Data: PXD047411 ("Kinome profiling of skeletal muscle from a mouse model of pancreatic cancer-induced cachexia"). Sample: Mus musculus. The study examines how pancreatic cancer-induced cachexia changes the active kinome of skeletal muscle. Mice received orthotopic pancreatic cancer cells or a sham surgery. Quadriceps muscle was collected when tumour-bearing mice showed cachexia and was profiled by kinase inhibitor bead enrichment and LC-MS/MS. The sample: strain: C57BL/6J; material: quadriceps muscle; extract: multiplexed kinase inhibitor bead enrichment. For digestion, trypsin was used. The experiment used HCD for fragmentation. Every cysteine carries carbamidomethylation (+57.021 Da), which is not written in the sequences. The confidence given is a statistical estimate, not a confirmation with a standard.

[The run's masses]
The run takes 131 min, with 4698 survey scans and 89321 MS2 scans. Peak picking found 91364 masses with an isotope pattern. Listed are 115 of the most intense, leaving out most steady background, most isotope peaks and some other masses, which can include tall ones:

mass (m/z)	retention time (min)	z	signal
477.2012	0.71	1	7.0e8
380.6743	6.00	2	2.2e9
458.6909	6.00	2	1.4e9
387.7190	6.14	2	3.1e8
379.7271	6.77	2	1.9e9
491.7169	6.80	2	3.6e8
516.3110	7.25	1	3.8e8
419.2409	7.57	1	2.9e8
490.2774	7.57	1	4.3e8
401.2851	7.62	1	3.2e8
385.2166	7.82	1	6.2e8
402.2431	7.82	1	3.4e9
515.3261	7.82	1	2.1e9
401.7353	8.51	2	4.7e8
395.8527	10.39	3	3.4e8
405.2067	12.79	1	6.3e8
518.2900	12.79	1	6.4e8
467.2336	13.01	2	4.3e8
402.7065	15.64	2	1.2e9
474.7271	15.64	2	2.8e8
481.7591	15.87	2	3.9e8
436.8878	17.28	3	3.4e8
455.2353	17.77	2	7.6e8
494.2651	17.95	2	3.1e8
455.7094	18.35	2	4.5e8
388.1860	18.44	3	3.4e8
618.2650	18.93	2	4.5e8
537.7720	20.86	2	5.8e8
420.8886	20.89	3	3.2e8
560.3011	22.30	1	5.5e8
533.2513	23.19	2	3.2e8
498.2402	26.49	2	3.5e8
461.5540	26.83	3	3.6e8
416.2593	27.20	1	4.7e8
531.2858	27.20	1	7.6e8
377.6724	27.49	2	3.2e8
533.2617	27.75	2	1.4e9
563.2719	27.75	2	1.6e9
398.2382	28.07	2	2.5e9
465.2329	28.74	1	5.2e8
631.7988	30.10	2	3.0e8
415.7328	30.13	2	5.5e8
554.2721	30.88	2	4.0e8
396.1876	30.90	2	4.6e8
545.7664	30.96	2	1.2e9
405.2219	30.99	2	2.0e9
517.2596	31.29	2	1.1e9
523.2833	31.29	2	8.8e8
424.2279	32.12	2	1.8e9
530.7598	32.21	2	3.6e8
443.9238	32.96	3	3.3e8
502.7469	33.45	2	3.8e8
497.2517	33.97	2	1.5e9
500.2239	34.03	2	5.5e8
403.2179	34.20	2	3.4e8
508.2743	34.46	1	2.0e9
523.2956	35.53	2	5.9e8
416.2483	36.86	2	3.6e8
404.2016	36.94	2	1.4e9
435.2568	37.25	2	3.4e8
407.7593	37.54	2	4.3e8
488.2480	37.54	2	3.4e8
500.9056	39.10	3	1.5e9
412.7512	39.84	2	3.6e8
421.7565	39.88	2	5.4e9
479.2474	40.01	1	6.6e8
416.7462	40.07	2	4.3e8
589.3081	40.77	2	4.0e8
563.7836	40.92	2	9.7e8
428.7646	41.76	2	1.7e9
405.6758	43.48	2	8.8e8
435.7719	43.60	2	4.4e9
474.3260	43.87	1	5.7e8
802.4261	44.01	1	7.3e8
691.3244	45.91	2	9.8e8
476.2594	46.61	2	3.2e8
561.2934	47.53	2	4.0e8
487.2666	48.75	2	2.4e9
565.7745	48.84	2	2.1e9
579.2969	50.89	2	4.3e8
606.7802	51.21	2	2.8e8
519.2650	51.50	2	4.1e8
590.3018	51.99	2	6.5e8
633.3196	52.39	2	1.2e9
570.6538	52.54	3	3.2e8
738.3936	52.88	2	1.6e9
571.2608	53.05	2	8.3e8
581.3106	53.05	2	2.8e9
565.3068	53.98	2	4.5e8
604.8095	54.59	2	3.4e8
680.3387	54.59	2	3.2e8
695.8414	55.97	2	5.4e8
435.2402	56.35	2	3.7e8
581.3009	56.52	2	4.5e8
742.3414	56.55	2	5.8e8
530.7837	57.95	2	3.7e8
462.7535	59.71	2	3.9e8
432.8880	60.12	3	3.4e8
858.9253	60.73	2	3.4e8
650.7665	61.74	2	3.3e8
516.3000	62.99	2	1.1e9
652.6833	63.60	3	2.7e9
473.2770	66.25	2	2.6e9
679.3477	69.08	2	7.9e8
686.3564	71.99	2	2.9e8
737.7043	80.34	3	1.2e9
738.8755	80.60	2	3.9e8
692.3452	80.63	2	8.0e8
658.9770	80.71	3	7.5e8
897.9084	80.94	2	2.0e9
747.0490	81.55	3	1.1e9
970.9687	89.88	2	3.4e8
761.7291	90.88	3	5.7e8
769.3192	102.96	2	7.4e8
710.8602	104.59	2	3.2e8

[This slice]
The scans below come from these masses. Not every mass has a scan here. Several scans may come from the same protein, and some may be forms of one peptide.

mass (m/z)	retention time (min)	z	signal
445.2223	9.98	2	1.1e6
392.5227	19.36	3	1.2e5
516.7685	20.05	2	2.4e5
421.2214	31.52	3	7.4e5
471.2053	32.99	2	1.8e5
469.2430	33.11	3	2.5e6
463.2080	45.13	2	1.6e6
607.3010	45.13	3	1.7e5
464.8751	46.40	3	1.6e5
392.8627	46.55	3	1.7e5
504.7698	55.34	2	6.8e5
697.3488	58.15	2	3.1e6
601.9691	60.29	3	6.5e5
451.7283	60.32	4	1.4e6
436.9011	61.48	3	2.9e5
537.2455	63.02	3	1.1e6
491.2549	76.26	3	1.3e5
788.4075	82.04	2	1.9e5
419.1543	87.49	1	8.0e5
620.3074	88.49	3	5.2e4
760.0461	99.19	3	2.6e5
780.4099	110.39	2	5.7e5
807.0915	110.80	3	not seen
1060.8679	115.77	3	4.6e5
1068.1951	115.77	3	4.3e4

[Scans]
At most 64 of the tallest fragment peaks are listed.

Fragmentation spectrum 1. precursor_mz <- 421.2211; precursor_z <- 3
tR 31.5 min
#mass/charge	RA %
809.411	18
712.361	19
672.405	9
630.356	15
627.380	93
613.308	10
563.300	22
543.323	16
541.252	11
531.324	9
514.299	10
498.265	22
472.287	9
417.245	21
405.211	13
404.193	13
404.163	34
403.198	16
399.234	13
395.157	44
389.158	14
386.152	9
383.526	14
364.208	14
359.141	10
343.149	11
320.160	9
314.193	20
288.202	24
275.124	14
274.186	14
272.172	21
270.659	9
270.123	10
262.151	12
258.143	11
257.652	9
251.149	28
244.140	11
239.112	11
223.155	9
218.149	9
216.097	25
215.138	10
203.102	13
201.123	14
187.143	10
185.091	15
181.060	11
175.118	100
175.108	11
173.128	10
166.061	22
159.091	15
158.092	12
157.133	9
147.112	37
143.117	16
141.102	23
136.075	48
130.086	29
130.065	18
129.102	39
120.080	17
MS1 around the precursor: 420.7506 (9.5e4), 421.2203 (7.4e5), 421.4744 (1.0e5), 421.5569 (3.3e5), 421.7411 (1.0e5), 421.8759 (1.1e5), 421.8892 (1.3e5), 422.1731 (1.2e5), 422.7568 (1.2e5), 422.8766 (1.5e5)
Best hit: IHTTPD[Dehydrated]TPEIR (confidence 0.60); or IHTTPDT[Dehydrated]PEIR (confidence 0.25)
Marked peaks under the best match: 175.118 y1+ +R; 288.202 y2+ +I; 417.245 y3+ +E; 514.299 y4+ +P; 257.652 y4++; 712.361 y6+ +D[Dehydrated]T; 809.411 y7+ +P; 405.211 y7++; 383.526 y10+++ +HTT; 251.149 b2+ +IH; 158.092 y1-NH3+; 399.234 y3-H2O+; 223.155 a2+

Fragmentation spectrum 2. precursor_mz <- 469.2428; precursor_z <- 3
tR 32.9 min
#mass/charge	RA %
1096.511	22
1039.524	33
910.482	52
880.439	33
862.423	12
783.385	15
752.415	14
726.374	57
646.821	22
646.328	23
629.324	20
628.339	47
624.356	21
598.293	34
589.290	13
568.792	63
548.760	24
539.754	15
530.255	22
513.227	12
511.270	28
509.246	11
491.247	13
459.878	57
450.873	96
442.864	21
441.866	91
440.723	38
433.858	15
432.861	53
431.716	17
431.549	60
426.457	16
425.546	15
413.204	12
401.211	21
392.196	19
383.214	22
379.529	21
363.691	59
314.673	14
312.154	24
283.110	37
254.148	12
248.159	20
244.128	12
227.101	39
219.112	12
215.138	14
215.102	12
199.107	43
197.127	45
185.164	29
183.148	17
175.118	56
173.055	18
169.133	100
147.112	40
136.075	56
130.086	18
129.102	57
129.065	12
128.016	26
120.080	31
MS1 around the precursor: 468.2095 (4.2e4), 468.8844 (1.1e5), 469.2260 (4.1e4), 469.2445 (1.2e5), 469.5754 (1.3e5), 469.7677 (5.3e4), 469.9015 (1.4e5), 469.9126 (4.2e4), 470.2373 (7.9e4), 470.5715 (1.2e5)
Best hit: LPVDTPHFNHTK (confidence 0.99)
Marked peaks: 147.112 y1+ +K; 248.159 y2+ +T; 646.328 y5+ +FNH; 783.385 y6+ +H; 392.196 y6++; 880.439 y7+ +P; 440.723 y7++; 491.247 y8++ +T; 1096.511 y9+ +D; 548.760 y9++; 598.293 y10++ +V; 646.821 y11++ +P; 431.549 y11+++; 129.102 y1-H2O+; 130.086 y1-NH3+; 862.423 y7-H2O+; 431.716 y7-H2O++; 539.754 y9-H2O++; 589.290 y10-H2O++; 183.148 a2+; 312.154 int(PVD); 413.204 int(PVDT); 120.080 imm. F
Another precursor seems to contribute: DGVPEGTQLQAHR, 3+, precursor 469.90. Ions: 173.055 b2+; 175.118 y1+; 383.214 y3+; 511.270 y4+; 624.356 y5+; 752.415 y6+; 910.482 y8+; 1039.524 y9+

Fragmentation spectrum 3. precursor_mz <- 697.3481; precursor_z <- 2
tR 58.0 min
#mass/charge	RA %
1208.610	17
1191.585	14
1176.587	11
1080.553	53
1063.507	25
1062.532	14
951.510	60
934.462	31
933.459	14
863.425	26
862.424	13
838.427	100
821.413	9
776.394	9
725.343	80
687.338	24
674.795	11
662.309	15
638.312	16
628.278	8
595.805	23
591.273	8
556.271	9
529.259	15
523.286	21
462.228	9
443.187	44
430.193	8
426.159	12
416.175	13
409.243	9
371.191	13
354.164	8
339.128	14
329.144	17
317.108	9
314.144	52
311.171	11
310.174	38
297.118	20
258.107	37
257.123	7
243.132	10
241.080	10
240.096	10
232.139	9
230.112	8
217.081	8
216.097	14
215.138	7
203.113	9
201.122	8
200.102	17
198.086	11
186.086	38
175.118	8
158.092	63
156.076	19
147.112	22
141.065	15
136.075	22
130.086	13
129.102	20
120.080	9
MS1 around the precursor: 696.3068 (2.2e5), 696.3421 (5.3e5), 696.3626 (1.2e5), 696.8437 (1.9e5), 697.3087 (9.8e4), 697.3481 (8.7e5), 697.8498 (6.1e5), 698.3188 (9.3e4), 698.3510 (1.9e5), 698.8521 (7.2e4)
Best hit: NAQEILSDNVYK (confidence 0.99)
Marked peaks: 147.112 y1+ +K; 310.174 y2+ +Y; 409.243 y3+ +V; 523.286 y4+ +N; 638.312 y5+ +D; 725.343 y6+ +S; 838.427 y7+ +L; 951.510 y8+ +I; 1080.553 y9+ +E; 1208.610 y10+ +Q; 186.086 b2+ +NA; 314.144 b3+ +Q; 443.187 b4+ +E; 556.271 b5+ +I; 129.102 y1-H2O+; 130.086 y1-NH3+; 1191.585 y10-NH3+; 595.805 y10-H2O++; 297.118 b3-NH3+; 426.159 b4-NH3+; 158.092 a2+; 200.102 int(AQ); 201.122 int(LS); 215.138 int(EI-CO); 230.112 int(QE-CO); 240.096 int(QE-H2O); 243.132 int(EI); 258.107 int(QE); 317.108 int(SDN); 329.144 int(AQE); 371.191 int(QEI); 416.175 int(SDNV); 430.193 int(LSDN); 136.075 imm. Y
Another precursor seems to contribute: QSLEASLAETEGR, 2+, precursor 695.84. Ions: 175.118 y1+; 216.097 b2+; 232.139 y2+; 462.228 y4+; 529.259 b5+; 591.273 y5+; 662.309 y6+; 862.424 y8+; 933.459 y9+

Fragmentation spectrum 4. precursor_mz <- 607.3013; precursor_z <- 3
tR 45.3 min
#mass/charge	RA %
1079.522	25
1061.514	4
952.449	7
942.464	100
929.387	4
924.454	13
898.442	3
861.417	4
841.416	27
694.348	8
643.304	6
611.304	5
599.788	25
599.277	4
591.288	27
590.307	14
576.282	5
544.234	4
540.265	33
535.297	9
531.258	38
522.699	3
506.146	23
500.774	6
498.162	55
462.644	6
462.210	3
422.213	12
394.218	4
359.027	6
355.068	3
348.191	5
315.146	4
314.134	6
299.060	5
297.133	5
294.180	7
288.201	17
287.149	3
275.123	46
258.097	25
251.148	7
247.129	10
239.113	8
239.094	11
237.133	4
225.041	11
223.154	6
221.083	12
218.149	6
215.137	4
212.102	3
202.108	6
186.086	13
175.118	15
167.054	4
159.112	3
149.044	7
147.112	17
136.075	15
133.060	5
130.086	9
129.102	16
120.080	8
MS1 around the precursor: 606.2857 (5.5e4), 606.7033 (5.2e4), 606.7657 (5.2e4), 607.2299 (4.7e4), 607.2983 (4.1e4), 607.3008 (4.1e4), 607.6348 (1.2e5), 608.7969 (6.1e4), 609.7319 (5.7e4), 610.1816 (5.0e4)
Best hit: ANVHIPNDM[Oxidation]MNHVLAK (confidence 0.45); or ANVHIPNDMM[Oxidation]NHVLAK (confidence 0.45)
Marked peaks under the best match: 147.112 y1+ +K; 218.149 y2+ +A; 643.304 y11++; 186.086 b2+ +AN; 422.213 b4+ +VH; 535.297 b5+ +I; 861.417 b8+ +PND; 129.102 y1-H2O+; 130.086 y1-NH3+; 611.304 y11-CH4SO++; 394.218 a4+

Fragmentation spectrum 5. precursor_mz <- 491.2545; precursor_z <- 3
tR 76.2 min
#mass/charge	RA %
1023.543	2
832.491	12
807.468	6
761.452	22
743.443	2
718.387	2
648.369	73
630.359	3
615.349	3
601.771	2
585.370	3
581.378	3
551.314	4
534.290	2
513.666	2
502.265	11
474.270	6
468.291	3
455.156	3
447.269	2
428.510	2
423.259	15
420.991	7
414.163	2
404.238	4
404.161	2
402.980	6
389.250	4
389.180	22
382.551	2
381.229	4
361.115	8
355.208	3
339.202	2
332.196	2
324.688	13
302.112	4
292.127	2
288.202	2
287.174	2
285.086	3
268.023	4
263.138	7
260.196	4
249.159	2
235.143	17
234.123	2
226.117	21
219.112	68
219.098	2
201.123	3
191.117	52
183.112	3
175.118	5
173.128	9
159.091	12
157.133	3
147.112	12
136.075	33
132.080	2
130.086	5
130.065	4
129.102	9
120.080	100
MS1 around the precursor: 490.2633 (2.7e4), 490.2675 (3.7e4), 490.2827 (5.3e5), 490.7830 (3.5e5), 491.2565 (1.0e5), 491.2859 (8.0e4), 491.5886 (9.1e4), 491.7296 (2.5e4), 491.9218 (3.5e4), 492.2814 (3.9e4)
Best hit: YVWDTPEILHAK (confidence 0.95)
Marked peaks: 147.112 y1+ +K; 355.208 y3+ +HA; 468.291 y4+ +L; 581.378 y5+ +I; 807.468 y7+ +PE; 404.238 y7++; 1023.543 y9+ +DT; 263.138 b2+ +YV; 129.102 y1-H2O+; 130.086 y1-NH3+; 201.123 y2-NH3+; 235.143 a2+; 136.075 imm. Y; 159.091 imm. W

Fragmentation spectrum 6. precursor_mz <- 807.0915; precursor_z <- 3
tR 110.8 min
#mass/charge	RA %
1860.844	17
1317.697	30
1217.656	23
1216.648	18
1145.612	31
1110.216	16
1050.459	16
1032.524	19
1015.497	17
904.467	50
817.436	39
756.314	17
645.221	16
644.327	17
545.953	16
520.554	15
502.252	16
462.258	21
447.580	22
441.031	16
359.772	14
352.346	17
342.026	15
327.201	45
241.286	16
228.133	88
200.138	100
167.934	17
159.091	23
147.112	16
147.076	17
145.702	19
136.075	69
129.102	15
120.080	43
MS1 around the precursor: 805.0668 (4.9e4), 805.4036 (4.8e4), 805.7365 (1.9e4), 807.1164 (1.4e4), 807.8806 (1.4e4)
Best hit: NLVTDTPVYVTALQSGINASEVK (confidence 0.99)
Marked peaks: 147.112 y1+ +K; 462.258 y4+ +SEV; 817.436 y8+; 904.467 y9+ +S; 1032.524 y10+ +Q; 1145.612 y11+ +L; 1216.648 y12+ +A; 1317.697 y13+ +T; 228.133 b2+ +NL; 327.201 b3+ +V; 644.327 b6+ +TDT; 129.102 y1-H2O+; 1015.497 y10-NH3+; 200.138 a2+; 136.075 imm. Y; 1217.656 y12+ M+1

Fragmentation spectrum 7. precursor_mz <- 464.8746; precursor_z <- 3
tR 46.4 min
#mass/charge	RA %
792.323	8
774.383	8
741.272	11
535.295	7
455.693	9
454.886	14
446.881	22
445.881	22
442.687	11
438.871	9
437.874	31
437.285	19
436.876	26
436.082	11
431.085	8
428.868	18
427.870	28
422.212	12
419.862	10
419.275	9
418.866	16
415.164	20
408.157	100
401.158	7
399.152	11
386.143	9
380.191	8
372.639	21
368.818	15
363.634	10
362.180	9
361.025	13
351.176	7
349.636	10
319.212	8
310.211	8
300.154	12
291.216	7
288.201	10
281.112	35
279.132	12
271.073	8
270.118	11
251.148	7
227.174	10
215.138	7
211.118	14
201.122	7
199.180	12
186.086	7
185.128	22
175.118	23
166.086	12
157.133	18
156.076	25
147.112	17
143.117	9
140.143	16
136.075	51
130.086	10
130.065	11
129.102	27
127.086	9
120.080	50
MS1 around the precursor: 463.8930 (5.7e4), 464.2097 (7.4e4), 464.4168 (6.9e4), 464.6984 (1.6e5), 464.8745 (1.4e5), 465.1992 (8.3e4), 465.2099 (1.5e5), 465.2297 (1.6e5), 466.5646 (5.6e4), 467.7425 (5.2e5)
Best hit: ANVHIPNDMMNH (confidence 0.85)
Marked peaks: 156.076 y1+ +H; 270.118 y2+ +N; 401.158 y3+ +M; 186.086 b2+ +AN; 422.212 b4+ +VH; 535.295 b5+ +I

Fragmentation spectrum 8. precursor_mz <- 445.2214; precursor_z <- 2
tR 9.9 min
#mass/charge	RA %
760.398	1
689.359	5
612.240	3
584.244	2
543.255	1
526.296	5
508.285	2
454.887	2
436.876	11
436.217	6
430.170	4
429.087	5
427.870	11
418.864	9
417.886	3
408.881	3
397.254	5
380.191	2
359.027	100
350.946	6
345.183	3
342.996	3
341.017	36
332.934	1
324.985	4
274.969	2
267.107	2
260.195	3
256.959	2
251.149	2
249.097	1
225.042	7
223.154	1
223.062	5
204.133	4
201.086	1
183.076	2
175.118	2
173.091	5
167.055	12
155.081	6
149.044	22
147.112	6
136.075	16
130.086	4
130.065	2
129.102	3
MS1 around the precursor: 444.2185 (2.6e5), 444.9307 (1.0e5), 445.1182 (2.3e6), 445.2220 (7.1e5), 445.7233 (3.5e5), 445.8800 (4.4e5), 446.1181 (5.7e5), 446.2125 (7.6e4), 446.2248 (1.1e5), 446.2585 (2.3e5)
Best hit: EAYEHIK (confidence 0.99)
Marked peaks: 147.112 y1+ +K; 260.195 y2+ +I; 397.254 y3+ +H; 526.296 y4+ +E; 689.359 y5+ +Y; 345.183 y5++; 760.398 y6+ +A; 201.086 b2+ +EA; 129.102 y1-H2O+; 130.086 y1-NH3+; 508.285 y4-H2O+; 183.076 b2-H2O+; 612.240 b5-H2O+; 173.091 a2+; 436.217 p-H2O++; 136.075 imm. Y

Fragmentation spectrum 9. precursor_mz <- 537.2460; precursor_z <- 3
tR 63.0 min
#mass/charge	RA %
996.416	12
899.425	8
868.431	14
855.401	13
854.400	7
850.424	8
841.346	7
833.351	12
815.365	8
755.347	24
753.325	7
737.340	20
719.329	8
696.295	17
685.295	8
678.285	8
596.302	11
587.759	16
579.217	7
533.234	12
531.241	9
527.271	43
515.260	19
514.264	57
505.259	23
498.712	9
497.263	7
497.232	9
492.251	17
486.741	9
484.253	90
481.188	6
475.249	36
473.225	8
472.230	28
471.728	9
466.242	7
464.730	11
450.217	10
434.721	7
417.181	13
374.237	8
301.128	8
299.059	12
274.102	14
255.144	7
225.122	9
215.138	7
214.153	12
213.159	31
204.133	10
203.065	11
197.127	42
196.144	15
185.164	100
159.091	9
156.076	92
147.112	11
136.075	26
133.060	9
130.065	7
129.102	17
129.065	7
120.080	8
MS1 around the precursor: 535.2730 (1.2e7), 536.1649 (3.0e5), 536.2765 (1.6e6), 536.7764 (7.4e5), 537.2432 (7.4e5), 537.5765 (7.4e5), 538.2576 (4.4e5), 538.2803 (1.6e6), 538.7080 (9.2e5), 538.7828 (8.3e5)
Best hit: QLSDAVYHYDYVH (confidence 0.99)
Marked peaks: 156.076 y1+ +H; 255.144 y2+ +V; 533.234 y4+ +DY; 696.295 y5+ +Y; 833.351 y6+ +H; 417.181 y6++; 996.416 y7+ +Y; 498.712 y7++; 225.122 b2-NH3+; 497.232 b5-H2O+; 596.302 b6-H2O+; 587.759 b10-H2O++; 214.153 a2+; 531.241 p-H2O+++; 274.102 int(SDA); 579.217 int(YHYD); 136.075 imm. Y

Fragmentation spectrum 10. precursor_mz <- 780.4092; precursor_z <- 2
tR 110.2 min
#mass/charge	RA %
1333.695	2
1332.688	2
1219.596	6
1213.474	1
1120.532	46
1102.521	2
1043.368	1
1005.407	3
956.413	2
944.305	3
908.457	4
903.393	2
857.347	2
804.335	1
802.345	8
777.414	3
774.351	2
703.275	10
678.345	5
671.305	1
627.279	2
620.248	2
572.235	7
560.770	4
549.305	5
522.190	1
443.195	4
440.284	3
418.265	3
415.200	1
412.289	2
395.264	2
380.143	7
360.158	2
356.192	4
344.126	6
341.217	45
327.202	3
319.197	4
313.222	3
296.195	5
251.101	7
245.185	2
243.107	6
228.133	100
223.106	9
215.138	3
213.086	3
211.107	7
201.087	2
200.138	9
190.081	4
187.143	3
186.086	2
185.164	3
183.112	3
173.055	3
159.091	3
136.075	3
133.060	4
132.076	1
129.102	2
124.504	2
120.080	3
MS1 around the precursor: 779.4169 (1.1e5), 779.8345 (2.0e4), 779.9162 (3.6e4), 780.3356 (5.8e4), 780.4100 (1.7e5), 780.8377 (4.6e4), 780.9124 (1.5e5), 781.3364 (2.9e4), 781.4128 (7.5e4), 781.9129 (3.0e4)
Best hit: INIVPDMVEMVTAK (confidence 0.99)
Marked peaks: 319.197 y3+ +TAK; 418.265 y4+ +V; 549.305 y5+ +M; 678.345 y6+ +E; 777.414 y7+ +V; 908.457 y8+ +M; 1120.532 y10+ +PD; 560.770 y10++; 1219.596 y11+ +V; 1332.688 y12+ +I; 228.133 b2+ +IN; 341.217 b3+ +I; 440.284 b4+ +V; 129.102 y1-H2O+; 1102.521 y10-H2O+; 211.107 b2-NH3+; 200.138 a2+; 313.222 a3+; 412.289 a4+; 213.086 int(PD); 327.202 int(NIV); 344.126 int(PDM); 360.158 int(MVE); 443.195 int(VPDM); 572.235 int(PDMVE); 703.275 int(PDMVEM); 1333.695 y12+ M+1

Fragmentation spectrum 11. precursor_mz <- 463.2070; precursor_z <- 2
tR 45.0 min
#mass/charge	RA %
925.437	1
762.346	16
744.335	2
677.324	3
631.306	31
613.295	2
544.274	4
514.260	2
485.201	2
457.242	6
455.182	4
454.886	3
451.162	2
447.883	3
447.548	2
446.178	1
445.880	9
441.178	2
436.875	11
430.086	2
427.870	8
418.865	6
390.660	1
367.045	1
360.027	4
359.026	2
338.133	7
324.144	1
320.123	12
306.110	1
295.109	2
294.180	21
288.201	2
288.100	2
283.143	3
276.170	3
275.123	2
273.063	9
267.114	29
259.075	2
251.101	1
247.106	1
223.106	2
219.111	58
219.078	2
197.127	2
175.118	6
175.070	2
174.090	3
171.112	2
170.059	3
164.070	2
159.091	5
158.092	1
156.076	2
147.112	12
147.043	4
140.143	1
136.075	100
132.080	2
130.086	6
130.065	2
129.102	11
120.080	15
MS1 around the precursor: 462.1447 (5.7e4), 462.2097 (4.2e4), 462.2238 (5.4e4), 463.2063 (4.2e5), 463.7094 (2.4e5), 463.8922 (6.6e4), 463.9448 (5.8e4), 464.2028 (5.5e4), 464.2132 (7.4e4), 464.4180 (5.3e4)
Best hit: YMSSYFK (confidence 0.99)
Marked peaks: 147.112 y1+ +K; 294.180 y2+ +F; 457.242 y3+ +Y; 544.274 y4+ +S; 631.306 y5+ +S; 762.346 y6+ +M; 295.109 b2+ +YM; 129.102 y1-H2O+; 130.086 y1-NH3+; 276.170 y2-H2O+; 613.295 y5-H2O+; 744.335 y6-H2O+; 451.162 b4-H2O+; 267.114 a2+; 175.070 int(SS); 219.078 int(MS); 223.106 int(SY-CO); 251.101 int(SY); 288.100 int(MSS-H2O); 306.110 int(MSS); 320.123 int(SSY-H2O); 338.133 int(SSY); 485.201 int(SSYF); 120.080 imm. F; 136.075 imm. Y

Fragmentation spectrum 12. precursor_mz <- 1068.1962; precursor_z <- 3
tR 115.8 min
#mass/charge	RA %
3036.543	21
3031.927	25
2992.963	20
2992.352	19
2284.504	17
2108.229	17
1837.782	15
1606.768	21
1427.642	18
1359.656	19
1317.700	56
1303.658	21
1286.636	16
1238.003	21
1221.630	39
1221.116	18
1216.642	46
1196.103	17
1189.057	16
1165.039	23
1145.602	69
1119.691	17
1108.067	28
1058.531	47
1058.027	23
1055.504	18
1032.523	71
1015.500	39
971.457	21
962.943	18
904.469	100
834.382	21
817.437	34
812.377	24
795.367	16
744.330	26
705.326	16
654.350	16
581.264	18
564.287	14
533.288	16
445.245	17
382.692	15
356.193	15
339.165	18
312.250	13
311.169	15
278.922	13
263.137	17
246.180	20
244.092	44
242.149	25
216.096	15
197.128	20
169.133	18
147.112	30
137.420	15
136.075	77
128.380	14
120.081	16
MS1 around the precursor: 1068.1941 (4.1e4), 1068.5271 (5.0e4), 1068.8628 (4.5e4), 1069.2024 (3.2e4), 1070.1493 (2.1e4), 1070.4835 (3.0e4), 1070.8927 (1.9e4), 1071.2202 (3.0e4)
Relative to scan 6, the neutral mass is about 783.31 Da heavier. The peaks in common include scan 6's y1+, y8+, y9+, y10+, y11+, y12+ and y13+. Shifted by that mass: scan 6's b6+ to 1427.642 (b12+ here).
Best hit: ENLQNYNLVTDTPVYVTALQSGINASEVK + a sodium ion in place of a proton (+21.982 Da) (site open) (confidence 0.90)
Marked peaks: 147.112 y1+ +K; 246.180 y2+ +V; 533.288 y5+ +ASE; 817.437 y8+ +GIN; 904.469 y9+ +S; 1032.523 y10+ +Q; 1145.602 y11+ +L; 1216.642 y12+ +A; 1317.700 y13+ +T; 1058.027 y20++; 1221.116 y23++ +NLV; 1359.656 y25++ +NY; 244.092 b2+ +EN; 1427.642 b12+; 1015.500 y10-NH3+; 339.165 b3-H2O+; 581.264 b5-H2O+; 744.330 b6-H2O+; 971.457 b8-H2O+; 216.096 a2+; 169.133 int(PV-CO); 197.128 int(PV); 242.149 int(LQ); 263.137 int(VY); 356.193 int(NLQ); 136.075 imm. Y; 1058.531 y20++ M+1

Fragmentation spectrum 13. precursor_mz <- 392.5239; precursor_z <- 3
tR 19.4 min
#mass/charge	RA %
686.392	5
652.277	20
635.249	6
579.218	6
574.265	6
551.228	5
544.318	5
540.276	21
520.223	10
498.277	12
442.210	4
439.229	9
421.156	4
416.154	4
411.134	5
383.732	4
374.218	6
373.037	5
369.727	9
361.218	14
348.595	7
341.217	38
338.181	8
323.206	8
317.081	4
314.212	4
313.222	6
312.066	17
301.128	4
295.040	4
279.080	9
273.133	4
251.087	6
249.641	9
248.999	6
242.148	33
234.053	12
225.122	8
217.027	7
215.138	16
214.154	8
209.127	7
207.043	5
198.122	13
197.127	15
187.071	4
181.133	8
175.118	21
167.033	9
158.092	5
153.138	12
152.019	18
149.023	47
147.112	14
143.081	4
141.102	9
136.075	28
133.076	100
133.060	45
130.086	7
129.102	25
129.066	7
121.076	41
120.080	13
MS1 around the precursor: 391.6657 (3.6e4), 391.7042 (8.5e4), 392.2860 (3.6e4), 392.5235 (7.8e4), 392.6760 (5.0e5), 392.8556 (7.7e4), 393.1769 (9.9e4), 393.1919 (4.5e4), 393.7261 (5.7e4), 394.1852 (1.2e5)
Best hit: HYDYVHSVR (confidence 0.75)
Marked peaks: 175.118 y1+ +R; 361.218 y3+ +SV; 498.277 y4+ +H; 249.641 y4++; 301.128 b2+ +HY; 416.154 b3+ +D; 579.218 b4+ +Y; 158.092 y1-NH3+; 273.133 a2+; 136.075 imm. Y

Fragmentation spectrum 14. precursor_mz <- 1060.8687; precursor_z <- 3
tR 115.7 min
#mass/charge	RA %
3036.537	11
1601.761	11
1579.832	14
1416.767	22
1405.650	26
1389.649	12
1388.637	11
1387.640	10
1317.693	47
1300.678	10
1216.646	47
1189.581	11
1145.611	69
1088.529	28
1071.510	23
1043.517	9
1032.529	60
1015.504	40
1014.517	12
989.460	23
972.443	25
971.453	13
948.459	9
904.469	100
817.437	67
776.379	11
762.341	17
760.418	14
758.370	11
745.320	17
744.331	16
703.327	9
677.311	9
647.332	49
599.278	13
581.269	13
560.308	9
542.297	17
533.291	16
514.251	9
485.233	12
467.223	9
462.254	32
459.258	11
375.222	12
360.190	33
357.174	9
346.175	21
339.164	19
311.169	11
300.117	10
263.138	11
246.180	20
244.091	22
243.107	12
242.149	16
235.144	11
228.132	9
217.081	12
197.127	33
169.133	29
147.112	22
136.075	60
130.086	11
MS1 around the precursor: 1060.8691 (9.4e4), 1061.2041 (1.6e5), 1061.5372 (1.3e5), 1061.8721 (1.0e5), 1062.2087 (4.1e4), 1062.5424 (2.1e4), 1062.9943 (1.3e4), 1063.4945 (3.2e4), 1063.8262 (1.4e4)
Relative to scan 12, this peptide measures about 21.98 Da lighter. Recurring here: scan 12's y2+, y5+, y8+, y9+, y10+, y11+, y12+ and y13+. Moved by the same mass: that scan's b12+ to 1405.650.
Best hit: ENLQNYNLVTDTPVYVTALQSGINASEVK (confidence 0.99)
Marked peaks: 147.112 y1+ +K; 246.180 y2+ +V; 375.222 y3+ +E; 462.254 y4+ +S; 533.291 y5+ +A; 647.332 y6+ +N; 760.418 y7+ +I; 817.437 y8+ +G; 904.469 y9+ +S; 1032.529 y10+ +Q; 1145.611 y11+ +L; 1216.646 y12+ +A; 1317.693 y13+ +T; 1416.767 y14+ +V; 1579.832 y15+ +Y; 244.091 b2+ +EN; 357.174 b3+ +L; 485.233 b4+ +Q; 599.278 b5+ +N; 762.341 b6+ +Y; 989.460 b8+ +NL; 1088.529 b9+ +V; 1189.581 b10+ +T; 1405.650 b12+ +DT; 1601.761 b14+ +PV; 130.086 y1-NH3+; 1014.517 y10-H2O+; 1015.504 y10-NH3+; 1300.678 y13-NH3+; 339.164 b3-H2O+; 467.223 b4-H2O+; 581.269 b5-H2O+; 744.331 b6-H2O+; 971.453 b8-H2O+; 972.443 b8-NH3+; 1071.510 b9-NH3+; 1387.640 b12-H2O+; 1388.637 b12-NH3+; 169.133 int(PV-CO); 197.127 int(PV); 217.081 int(TD); 228.132 int(NL); 235.144 int(VY-CO); 242.149 int(LQ); 243.107 int(QN); 263.138 int(VY); 360.190 int(PVY); 459.258 int(PVYV); 560.308 int(PVYVT); 136.075 imm. Y; 1389.649 b12-NH3+ M+1

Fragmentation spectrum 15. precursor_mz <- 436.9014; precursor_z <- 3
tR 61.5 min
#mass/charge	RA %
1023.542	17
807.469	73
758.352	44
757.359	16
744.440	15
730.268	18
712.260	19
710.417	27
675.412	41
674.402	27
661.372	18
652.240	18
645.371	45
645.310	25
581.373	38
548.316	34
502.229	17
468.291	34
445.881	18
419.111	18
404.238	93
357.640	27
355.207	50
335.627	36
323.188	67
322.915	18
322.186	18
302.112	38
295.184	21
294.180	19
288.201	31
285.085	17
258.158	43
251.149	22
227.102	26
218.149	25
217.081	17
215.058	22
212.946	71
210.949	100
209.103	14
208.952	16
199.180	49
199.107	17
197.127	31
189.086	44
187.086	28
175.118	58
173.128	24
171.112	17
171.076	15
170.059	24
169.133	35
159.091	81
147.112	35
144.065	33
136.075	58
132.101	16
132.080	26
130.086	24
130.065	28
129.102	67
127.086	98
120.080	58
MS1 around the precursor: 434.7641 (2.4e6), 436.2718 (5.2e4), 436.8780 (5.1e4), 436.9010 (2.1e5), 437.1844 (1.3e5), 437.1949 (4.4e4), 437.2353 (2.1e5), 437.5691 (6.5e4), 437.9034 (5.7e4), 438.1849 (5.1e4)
Against scan 5, this peptide measures about 163.06 Da lighter. Recurring here: that scan's y1+, y3+, y4+, y5+, y7+, y7++ and y9+.
Best hit: VWDTPEILHAK (confidence 0.99)
Marked peaks: 147.112 y1+ +K; 218.149 y2+ +A; 355.207 y3+ +H; 468.291 y4+ +L; 581.373 y5+ +I; 710.417 y6+ +E; 807.469 y7+ +P; 404.238 y7++; 1023.542 y9+ +DT; 502.229 b4+; 129.102 y1-H2O+; 130.086 y1-NH3+; 258.158 a2+; 322.186 int(LHA); 159.091 imm. W

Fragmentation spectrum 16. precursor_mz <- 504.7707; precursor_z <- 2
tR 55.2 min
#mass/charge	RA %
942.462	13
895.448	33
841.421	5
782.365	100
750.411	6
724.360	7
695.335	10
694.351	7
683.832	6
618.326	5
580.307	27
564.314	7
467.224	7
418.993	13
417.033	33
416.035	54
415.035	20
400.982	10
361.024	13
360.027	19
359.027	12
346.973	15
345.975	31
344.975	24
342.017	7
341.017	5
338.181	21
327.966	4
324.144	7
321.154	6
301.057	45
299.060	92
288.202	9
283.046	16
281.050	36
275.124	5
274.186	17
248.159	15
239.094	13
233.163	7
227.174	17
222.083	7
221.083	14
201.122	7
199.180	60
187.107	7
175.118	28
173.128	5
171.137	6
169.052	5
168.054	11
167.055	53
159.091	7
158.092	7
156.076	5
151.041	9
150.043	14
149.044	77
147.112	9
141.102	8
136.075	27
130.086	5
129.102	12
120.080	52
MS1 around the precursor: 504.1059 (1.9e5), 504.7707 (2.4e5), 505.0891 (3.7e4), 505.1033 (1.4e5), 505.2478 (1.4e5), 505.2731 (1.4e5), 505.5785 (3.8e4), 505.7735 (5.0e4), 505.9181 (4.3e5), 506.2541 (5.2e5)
Best hit: ILSDLEYR (confidence 0.99)
Marked peaks: 175.118 y1+ +R; 338.181 y2+ +Y; 467.224 y3+ +E; 580.307 y4+ +L; 695.335 y5+ +D; 782.365 y6+ +S; 895.448 y7+ +L; 227.174 b2+ +IL; 158.092 y1-NH3+; 321.154 y2-NH3+; 199.180 a2+; 136.075 imm. Y

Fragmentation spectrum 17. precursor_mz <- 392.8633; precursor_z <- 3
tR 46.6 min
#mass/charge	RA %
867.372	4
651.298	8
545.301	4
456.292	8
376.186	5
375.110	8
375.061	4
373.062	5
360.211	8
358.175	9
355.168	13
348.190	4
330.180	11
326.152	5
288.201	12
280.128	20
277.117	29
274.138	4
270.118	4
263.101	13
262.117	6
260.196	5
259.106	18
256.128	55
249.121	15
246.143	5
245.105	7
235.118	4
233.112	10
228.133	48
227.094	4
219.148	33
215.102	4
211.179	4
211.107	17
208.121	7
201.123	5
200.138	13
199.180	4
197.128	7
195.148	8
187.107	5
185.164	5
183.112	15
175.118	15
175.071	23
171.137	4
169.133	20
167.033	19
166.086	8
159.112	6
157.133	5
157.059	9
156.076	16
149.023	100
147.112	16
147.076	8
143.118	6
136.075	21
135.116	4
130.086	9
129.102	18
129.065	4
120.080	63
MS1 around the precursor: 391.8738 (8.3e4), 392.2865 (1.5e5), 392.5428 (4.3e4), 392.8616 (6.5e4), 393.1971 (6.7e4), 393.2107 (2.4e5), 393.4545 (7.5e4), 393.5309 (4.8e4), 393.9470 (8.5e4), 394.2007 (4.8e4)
Best hit: LPVDTPHFNH (confidence 0.45)
Marked peaks: 156.076 y1+ +H; 270.118 y2+ +N; 651.298 y5+ +PHF; 326.152 y5++; 867.372 y7+ +DT; 355.168 y9+++ +PV; 120.080 imm. F

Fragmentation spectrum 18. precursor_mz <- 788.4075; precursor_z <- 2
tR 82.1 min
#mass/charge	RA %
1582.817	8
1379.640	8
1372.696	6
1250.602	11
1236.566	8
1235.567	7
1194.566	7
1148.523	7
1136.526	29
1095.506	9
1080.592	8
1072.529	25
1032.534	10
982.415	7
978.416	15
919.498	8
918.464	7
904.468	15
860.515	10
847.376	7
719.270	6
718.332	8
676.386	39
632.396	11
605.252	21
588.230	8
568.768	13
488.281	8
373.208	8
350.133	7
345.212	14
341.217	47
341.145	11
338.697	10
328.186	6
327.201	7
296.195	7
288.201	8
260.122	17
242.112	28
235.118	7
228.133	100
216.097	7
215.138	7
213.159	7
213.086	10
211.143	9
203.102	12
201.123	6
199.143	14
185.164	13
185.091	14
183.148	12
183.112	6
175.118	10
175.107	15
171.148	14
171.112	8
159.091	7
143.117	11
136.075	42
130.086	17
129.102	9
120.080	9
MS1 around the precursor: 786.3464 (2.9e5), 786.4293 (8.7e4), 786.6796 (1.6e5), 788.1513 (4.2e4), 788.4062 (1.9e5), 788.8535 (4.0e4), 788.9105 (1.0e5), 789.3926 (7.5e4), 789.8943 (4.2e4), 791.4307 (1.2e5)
Best hit: INIVPDMVEM[Oxidation]VTAK (confidence 0.30); or INIVPDM[Oxidation]VEMVTAK (confidence 0.30)
Marked peaks under the best match: 1136.526 y10+; 568.768 y10++; 228.133 b2+ +IN; 341.217 b3+ +I; 129.102 y1-H2O+; 130.086 y1-NH3+; 201.123 y2-NH3+; 1072.529 y10-CH4SO+; 327.201 int(NIV); 719.270 int(PDMVEM[Oxidation])
Another precursor seems to contribute: VVESMQSTLDAEIR, 2+, precursor 789.39. Ions: 175.118 y1+; 199.143 b2+; 288.201 y2+; 328.186 b3+; 488.281 y4+; 904.468 y8+; 1032.534 y9+; 1250.602 y11+; 1379.640 y12+

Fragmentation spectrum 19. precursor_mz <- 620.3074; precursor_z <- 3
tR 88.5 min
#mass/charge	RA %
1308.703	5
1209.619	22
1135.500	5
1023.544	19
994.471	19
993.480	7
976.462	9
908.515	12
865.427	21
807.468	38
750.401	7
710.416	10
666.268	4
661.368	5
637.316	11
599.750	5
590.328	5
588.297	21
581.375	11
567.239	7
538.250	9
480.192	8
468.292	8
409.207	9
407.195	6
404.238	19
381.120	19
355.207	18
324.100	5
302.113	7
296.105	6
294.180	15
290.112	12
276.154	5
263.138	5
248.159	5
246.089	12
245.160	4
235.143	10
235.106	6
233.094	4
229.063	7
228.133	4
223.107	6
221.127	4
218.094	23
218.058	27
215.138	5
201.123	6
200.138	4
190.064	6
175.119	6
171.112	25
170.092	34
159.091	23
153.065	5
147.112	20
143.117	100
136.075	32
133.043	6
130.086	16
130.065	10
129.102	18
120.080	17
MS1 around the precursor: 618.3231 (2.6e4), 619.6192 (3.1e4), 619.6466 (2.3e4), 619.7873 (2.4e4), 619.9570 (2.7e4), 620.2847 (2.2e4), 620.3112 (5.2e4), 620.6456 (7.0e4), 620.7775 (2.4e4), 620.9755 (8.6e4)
Against scan 5, the neutral mass is about 387.16 Da heavier. The peaks in common include that scan's y1+, y3+, y4+, y5+, y7+, y7++ and y9+.
Best hit: GIGCYVWDTPEILHAK (confidence 0.99)
Marked peaks: 147.112 y1+ +K; 355.207 y3+ +HA; 468.292 y4+ +L; 581.375 y5+ +I; 710.416 y6+ +E; 807.468 y7+ +P; 404.238 y7++; 908.515 y8+ +T; 1023.544 y9+ +D; 1209.619 y10+ +W; 171.112 b2+ +GI; 228.133 b3+ +G; 129.102 y1-H2O+; 130.086 y1-NH3+; 201.123 y2-NH3+; 143.117 a2+; 200.138 a3+; 190.064 int(GC-CO); 218.058 int(GC); 235.143 int(YV-CO); 263.138 int(YV); 296.105 int(CY-CO); 302.113 int(WD); 324.100 int(CY); 381.120 int(GCY); 480.192 int(GCYV); 590.328 int(PEILH); 661.368 int(PEILHA); 133.043 imm. C(cam); 136.075 imm. Y; 159.091 imm. W

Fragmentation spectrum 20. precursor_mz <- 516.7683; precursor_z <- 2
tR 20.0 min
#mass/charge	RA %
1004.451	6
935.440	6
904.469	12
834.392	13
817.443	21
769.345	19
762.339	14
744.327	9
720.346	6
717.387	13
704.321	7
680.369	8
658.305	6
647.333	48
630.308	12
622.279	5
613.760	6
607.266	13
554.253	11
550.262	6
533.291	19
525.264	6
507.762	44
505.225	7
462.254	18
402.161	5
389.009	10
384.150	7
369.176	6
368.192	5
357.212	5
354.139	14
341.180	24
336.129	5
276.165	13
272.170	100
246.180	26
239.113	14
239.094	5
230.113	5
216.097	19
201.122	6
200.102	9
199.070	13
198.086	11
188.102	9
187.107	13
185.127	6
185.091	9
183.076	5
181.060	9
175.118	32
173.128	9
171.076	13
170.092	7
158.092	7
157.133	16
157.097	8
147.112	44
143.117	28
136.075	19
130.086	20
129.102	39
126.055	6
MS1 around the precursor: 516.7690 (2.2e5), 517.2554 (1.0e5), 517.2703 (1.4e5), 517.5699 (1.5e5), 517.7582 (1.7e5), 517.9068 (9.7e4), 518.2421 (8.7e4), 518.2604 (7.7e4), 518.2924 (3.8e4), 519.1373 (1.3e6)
Relative to scan 6, the neutral mass is about 1386.73 Da lighter. The peaks in common include scan 6's y1+, y4+, y8+ and y9+.
Best hit: QSGINASEVK (confidence 0.99)
Marked peaks: 147.112 y1+ +K; 246.180 y2+ +V; 462.254 y4+ +SE; 533.291 y5+ +A; 647.333 y6+ +N; 817.443 y8+ +GI; 904.469 y9+ +S; 216.097 b2+ +QS; 129.102 y1-H2O+; 130.086 y1-NH3+; 357.212 y3-H2O+; 630.308 y6-NH3+; 198.086 b2-H2O+; 199.070 b2-NH3+; 368.192 b4-H2O+; 369.176 b4-NH3+; 554.253 b6-NH3+; 769.345 b8-H2O+; 188.102 a2+; 507.762 p-H2O++; 402.161 int(NASE)

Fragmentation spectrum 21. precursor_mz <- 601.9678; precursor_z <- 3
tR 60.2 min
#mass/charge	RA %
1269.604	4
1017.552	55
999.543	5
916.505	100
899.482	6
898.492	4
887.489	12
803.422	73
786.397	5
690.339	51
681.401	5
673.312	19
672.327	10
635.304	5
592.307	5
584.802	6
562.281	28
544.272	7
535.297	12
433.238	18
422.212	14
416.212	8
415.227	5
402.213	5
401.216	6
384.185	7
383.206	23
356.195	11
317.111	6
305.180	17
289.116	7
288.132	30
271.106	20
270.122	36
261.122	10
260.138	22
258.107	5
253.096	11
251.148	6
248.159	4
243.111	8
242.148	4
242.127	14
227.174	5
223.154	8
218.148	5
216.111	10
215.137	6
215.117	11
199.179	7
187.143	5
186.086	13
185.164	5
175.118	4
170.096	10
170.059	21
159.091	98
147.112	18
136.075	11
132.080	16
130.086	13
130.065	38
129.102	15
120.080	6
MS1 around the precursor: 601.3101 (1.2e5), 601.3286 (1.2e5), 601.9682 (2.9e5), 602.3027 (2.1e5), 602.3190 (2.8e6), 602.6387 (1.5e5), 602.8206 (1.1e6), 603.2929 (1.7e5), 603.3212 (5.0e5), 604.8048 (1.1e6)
Against scan 7, the neutral mass is about 411.28 Da heavier. Recurring here: that scan's b2+, b4+ and b5+. Shifted by that mass: scan 7's y2+ to 681.401 (y6+ here).
Best hit: ANVHIPNDMMNHVLAK (confidence 0.90)
Marked peaks: 147.112 y1+ +K; 218.148 y2+ +A; 681.401 y6+; 1269.604 y11+; 635.304 y11++; 186.086 b2+ +AN; 422.212 b4+ +VH; 535.297 b5+ +I; 129.102 y1-H2O+; 130.086 y1-NH3+

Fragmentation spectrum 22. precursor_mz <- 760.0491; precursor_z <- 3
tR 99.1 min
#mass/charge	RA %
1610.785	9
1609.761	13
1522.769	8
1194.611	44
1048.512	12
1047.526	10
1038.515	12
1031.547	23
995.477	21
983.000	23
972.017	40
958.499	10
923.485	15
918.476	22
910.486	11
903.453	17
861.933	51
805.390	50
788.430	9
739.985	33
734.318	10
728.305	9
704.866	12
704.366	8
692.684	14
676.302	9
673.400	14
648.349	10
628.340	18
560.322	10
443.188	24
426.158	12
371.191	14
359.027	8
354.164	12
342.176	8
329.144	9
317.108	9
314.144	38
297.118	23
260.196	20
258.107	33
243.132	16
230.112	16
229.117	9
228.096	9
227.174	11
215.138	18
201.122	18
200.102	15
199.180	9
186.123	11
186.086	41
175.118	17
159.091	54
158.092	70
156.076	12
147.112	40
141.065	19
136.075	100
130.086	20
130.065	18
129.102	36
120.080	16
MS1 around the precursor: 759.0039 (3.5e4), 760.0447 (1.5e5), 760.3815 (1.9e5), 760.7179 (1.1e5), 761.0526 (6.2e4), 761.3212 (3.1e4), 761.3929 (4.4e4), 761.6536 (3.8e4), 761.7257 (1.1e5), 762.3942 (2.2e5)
Compared with scan 3, the neutral mass is about 884.44 Da heavier. Recurring here: that scan's b2+, b3+, b4+ and y1+. Moved by the same mass: that scan's y2+ to 1194.611 (y9+ here).
Best hit: NAQEILSDNVYKDDLNWLK (confidence 0.99)
Marked peaks: 147.112 y1+ +K; 260.196 y2+ +L; 560.322 y4+ +NW; 673.400 y5+ +L; 788.430 y6+ +D; 903.453 y7+ +D; 1031.547 y8+ +K; 1194.611 y9+ +Y; 704.366 y11++ +NV; 805.390 y13++ +SD; 861.933 y14++ +L; 918.476 y15++ +I; 983.000 y16++ +E; 186.086 b2+ +NA; 314.144 b3+ +Q; 443.188 b4+ +E; 129.102 y1-H2O+; 130.086 y1-NH3+; 1038.515 y17-NH3++; 297.118 b3-NH3+; 426.158 b4-NH3+; 158.092 a2+; 199.180 int(IL-CO); 200.102 int(AQ); 201.122 int(LS); 215.138 int(EI-CO); 227.174 int(IL); 229.117 int(DL); 230.112 int(QE-CO); 243.132 int(EI); 258.107 int(QE); 317.108 int(SDN); 329.144 int(AQE); 371.191 int(QEI); 136.075 imm. Y; 159.091 imm. W; 704.866 y11++ M+1

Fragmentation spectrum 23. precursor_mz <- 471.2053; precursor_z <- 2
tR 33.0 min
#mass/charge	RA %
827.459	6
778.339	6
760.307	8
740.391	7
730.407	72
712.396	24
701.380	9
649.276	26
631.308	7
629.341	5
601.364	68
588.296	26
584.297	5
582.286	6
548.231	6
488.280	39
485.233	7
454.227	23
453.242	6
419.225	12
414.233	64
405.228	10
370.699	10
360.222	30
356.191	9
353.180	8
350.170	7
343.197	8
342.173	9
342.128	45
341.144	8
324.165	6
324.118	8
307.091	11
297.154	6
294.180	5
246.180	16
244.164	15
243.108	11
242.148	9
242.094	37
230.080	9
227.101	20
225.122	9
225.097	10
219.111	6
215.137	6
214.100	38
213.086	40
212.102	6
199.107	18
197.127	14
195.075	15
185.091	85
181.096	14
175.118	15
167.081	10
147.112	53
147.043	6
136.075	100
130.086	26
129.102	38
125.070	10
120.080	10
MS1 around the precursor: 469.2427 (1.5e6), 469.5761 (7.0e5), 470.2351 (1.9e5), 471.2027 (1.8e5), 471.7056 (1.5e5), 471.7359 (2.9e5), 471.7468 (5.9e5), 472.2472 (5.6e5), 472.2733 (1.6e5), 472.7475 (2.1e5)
Relative to scan 11, the neutral mass is about 16.00 Da heavier. The peaks in common include that scan's y1+, y2+ and y5+. Shifted by that mass: that scan's y6+ to 778.339.
Best hit: YM[Oxidation]SSYFK (confidence 0.95)
Marked peaks: 147.112 y1+ +K; 294.180 y2+ +F; 631.308 y5+ +SSY; 778.339 y6+ +M[Oxidation]; 129.102 y1-H2O+; 130.086 y1-NH3+; 120.080 imm. F; 136.075 imm. Y

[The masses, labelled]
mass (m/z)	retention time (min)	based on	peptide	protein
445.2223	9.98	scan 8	EAYEHIK	Neb
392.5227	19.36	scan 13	HYDYVHSVR (uncertain)	Neb, if the peptide is right
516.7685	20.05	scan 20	QSGINASEVK	Neb
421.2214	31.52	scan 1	IHTTPD[Dehydrated]TPEIR (site uncertain)	Neb
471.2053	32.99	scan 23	YM[Oxidation]SSYFK	Neb
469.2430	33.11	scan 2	LPVDTPHFNHTK	Neb
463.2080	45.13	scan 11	YMSSYFK	Neb
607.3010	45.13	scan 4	ANVHIPNDM[Oxidation]MNHVLAK (site uncertain)	Neb
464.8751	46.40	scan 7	ANVHIPNDMMNH	Neb
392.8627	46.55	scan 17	LPVDTPHFNH (only a guess)	Neb, if the peptide is right
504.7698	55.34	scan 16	ILSDLEYR	Neb
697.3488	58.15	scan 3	NAQEILSDNVYK	Neb
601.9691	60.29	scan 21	ANVHIPNDMMNHVLAK	Neb
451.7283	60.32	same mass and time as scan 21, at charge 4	ANVHIPNDMMNHVLAK	Neb
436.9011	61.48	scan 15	VWDTPEILHAK	Neb
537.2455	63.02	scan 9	QLSDAVYHYDYVH	Neb
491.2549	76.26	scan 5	YVWDTPEILHAK	Neb
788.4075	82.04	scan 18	INIVPDMVEM[Oxidation]VTAK (only a guess)	Neb, if the peptide is right
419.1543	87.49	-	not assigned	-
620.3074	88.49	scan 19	GIGCYVWDTPEILHAK	Neb
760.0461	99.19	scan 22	NAQEILSDNVYKDDLNWLK	Neb
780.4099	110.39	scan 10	INIVPDMVEMVTAK	Neb
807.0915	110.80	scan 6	NLVTDTPVYVTALQSGINASEVK	Neb
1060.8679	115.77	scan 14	ENLQNYNLVTDTPVYVTALQSGINASEVK	Neb
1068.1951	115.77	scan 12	ENLQNYNLVTDTPVYVTALQSGINASEVK + a sodium ion in place of a proton (+21.982 Da) (site open)	Neb

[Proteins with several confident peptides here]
- Scans 1, 2, 3, 4, 5, 6, 7, 8, 9, 10, 11, 12, 14, 15, 16, 19, 20, 21, 22 and 23: 17 peptides of Nebulin (Neb, A0A571BF46). These scans cover residues 5266-5281, 5286-5293, 5313-5331, 5364-5392, 5513-5526, 5577-5592, 5632-5644, 5687-5698, 5702-5708, 5711-5717 and 5756-5766 of its 7488 residues. Scans 13, 17 and 18 may belong here too.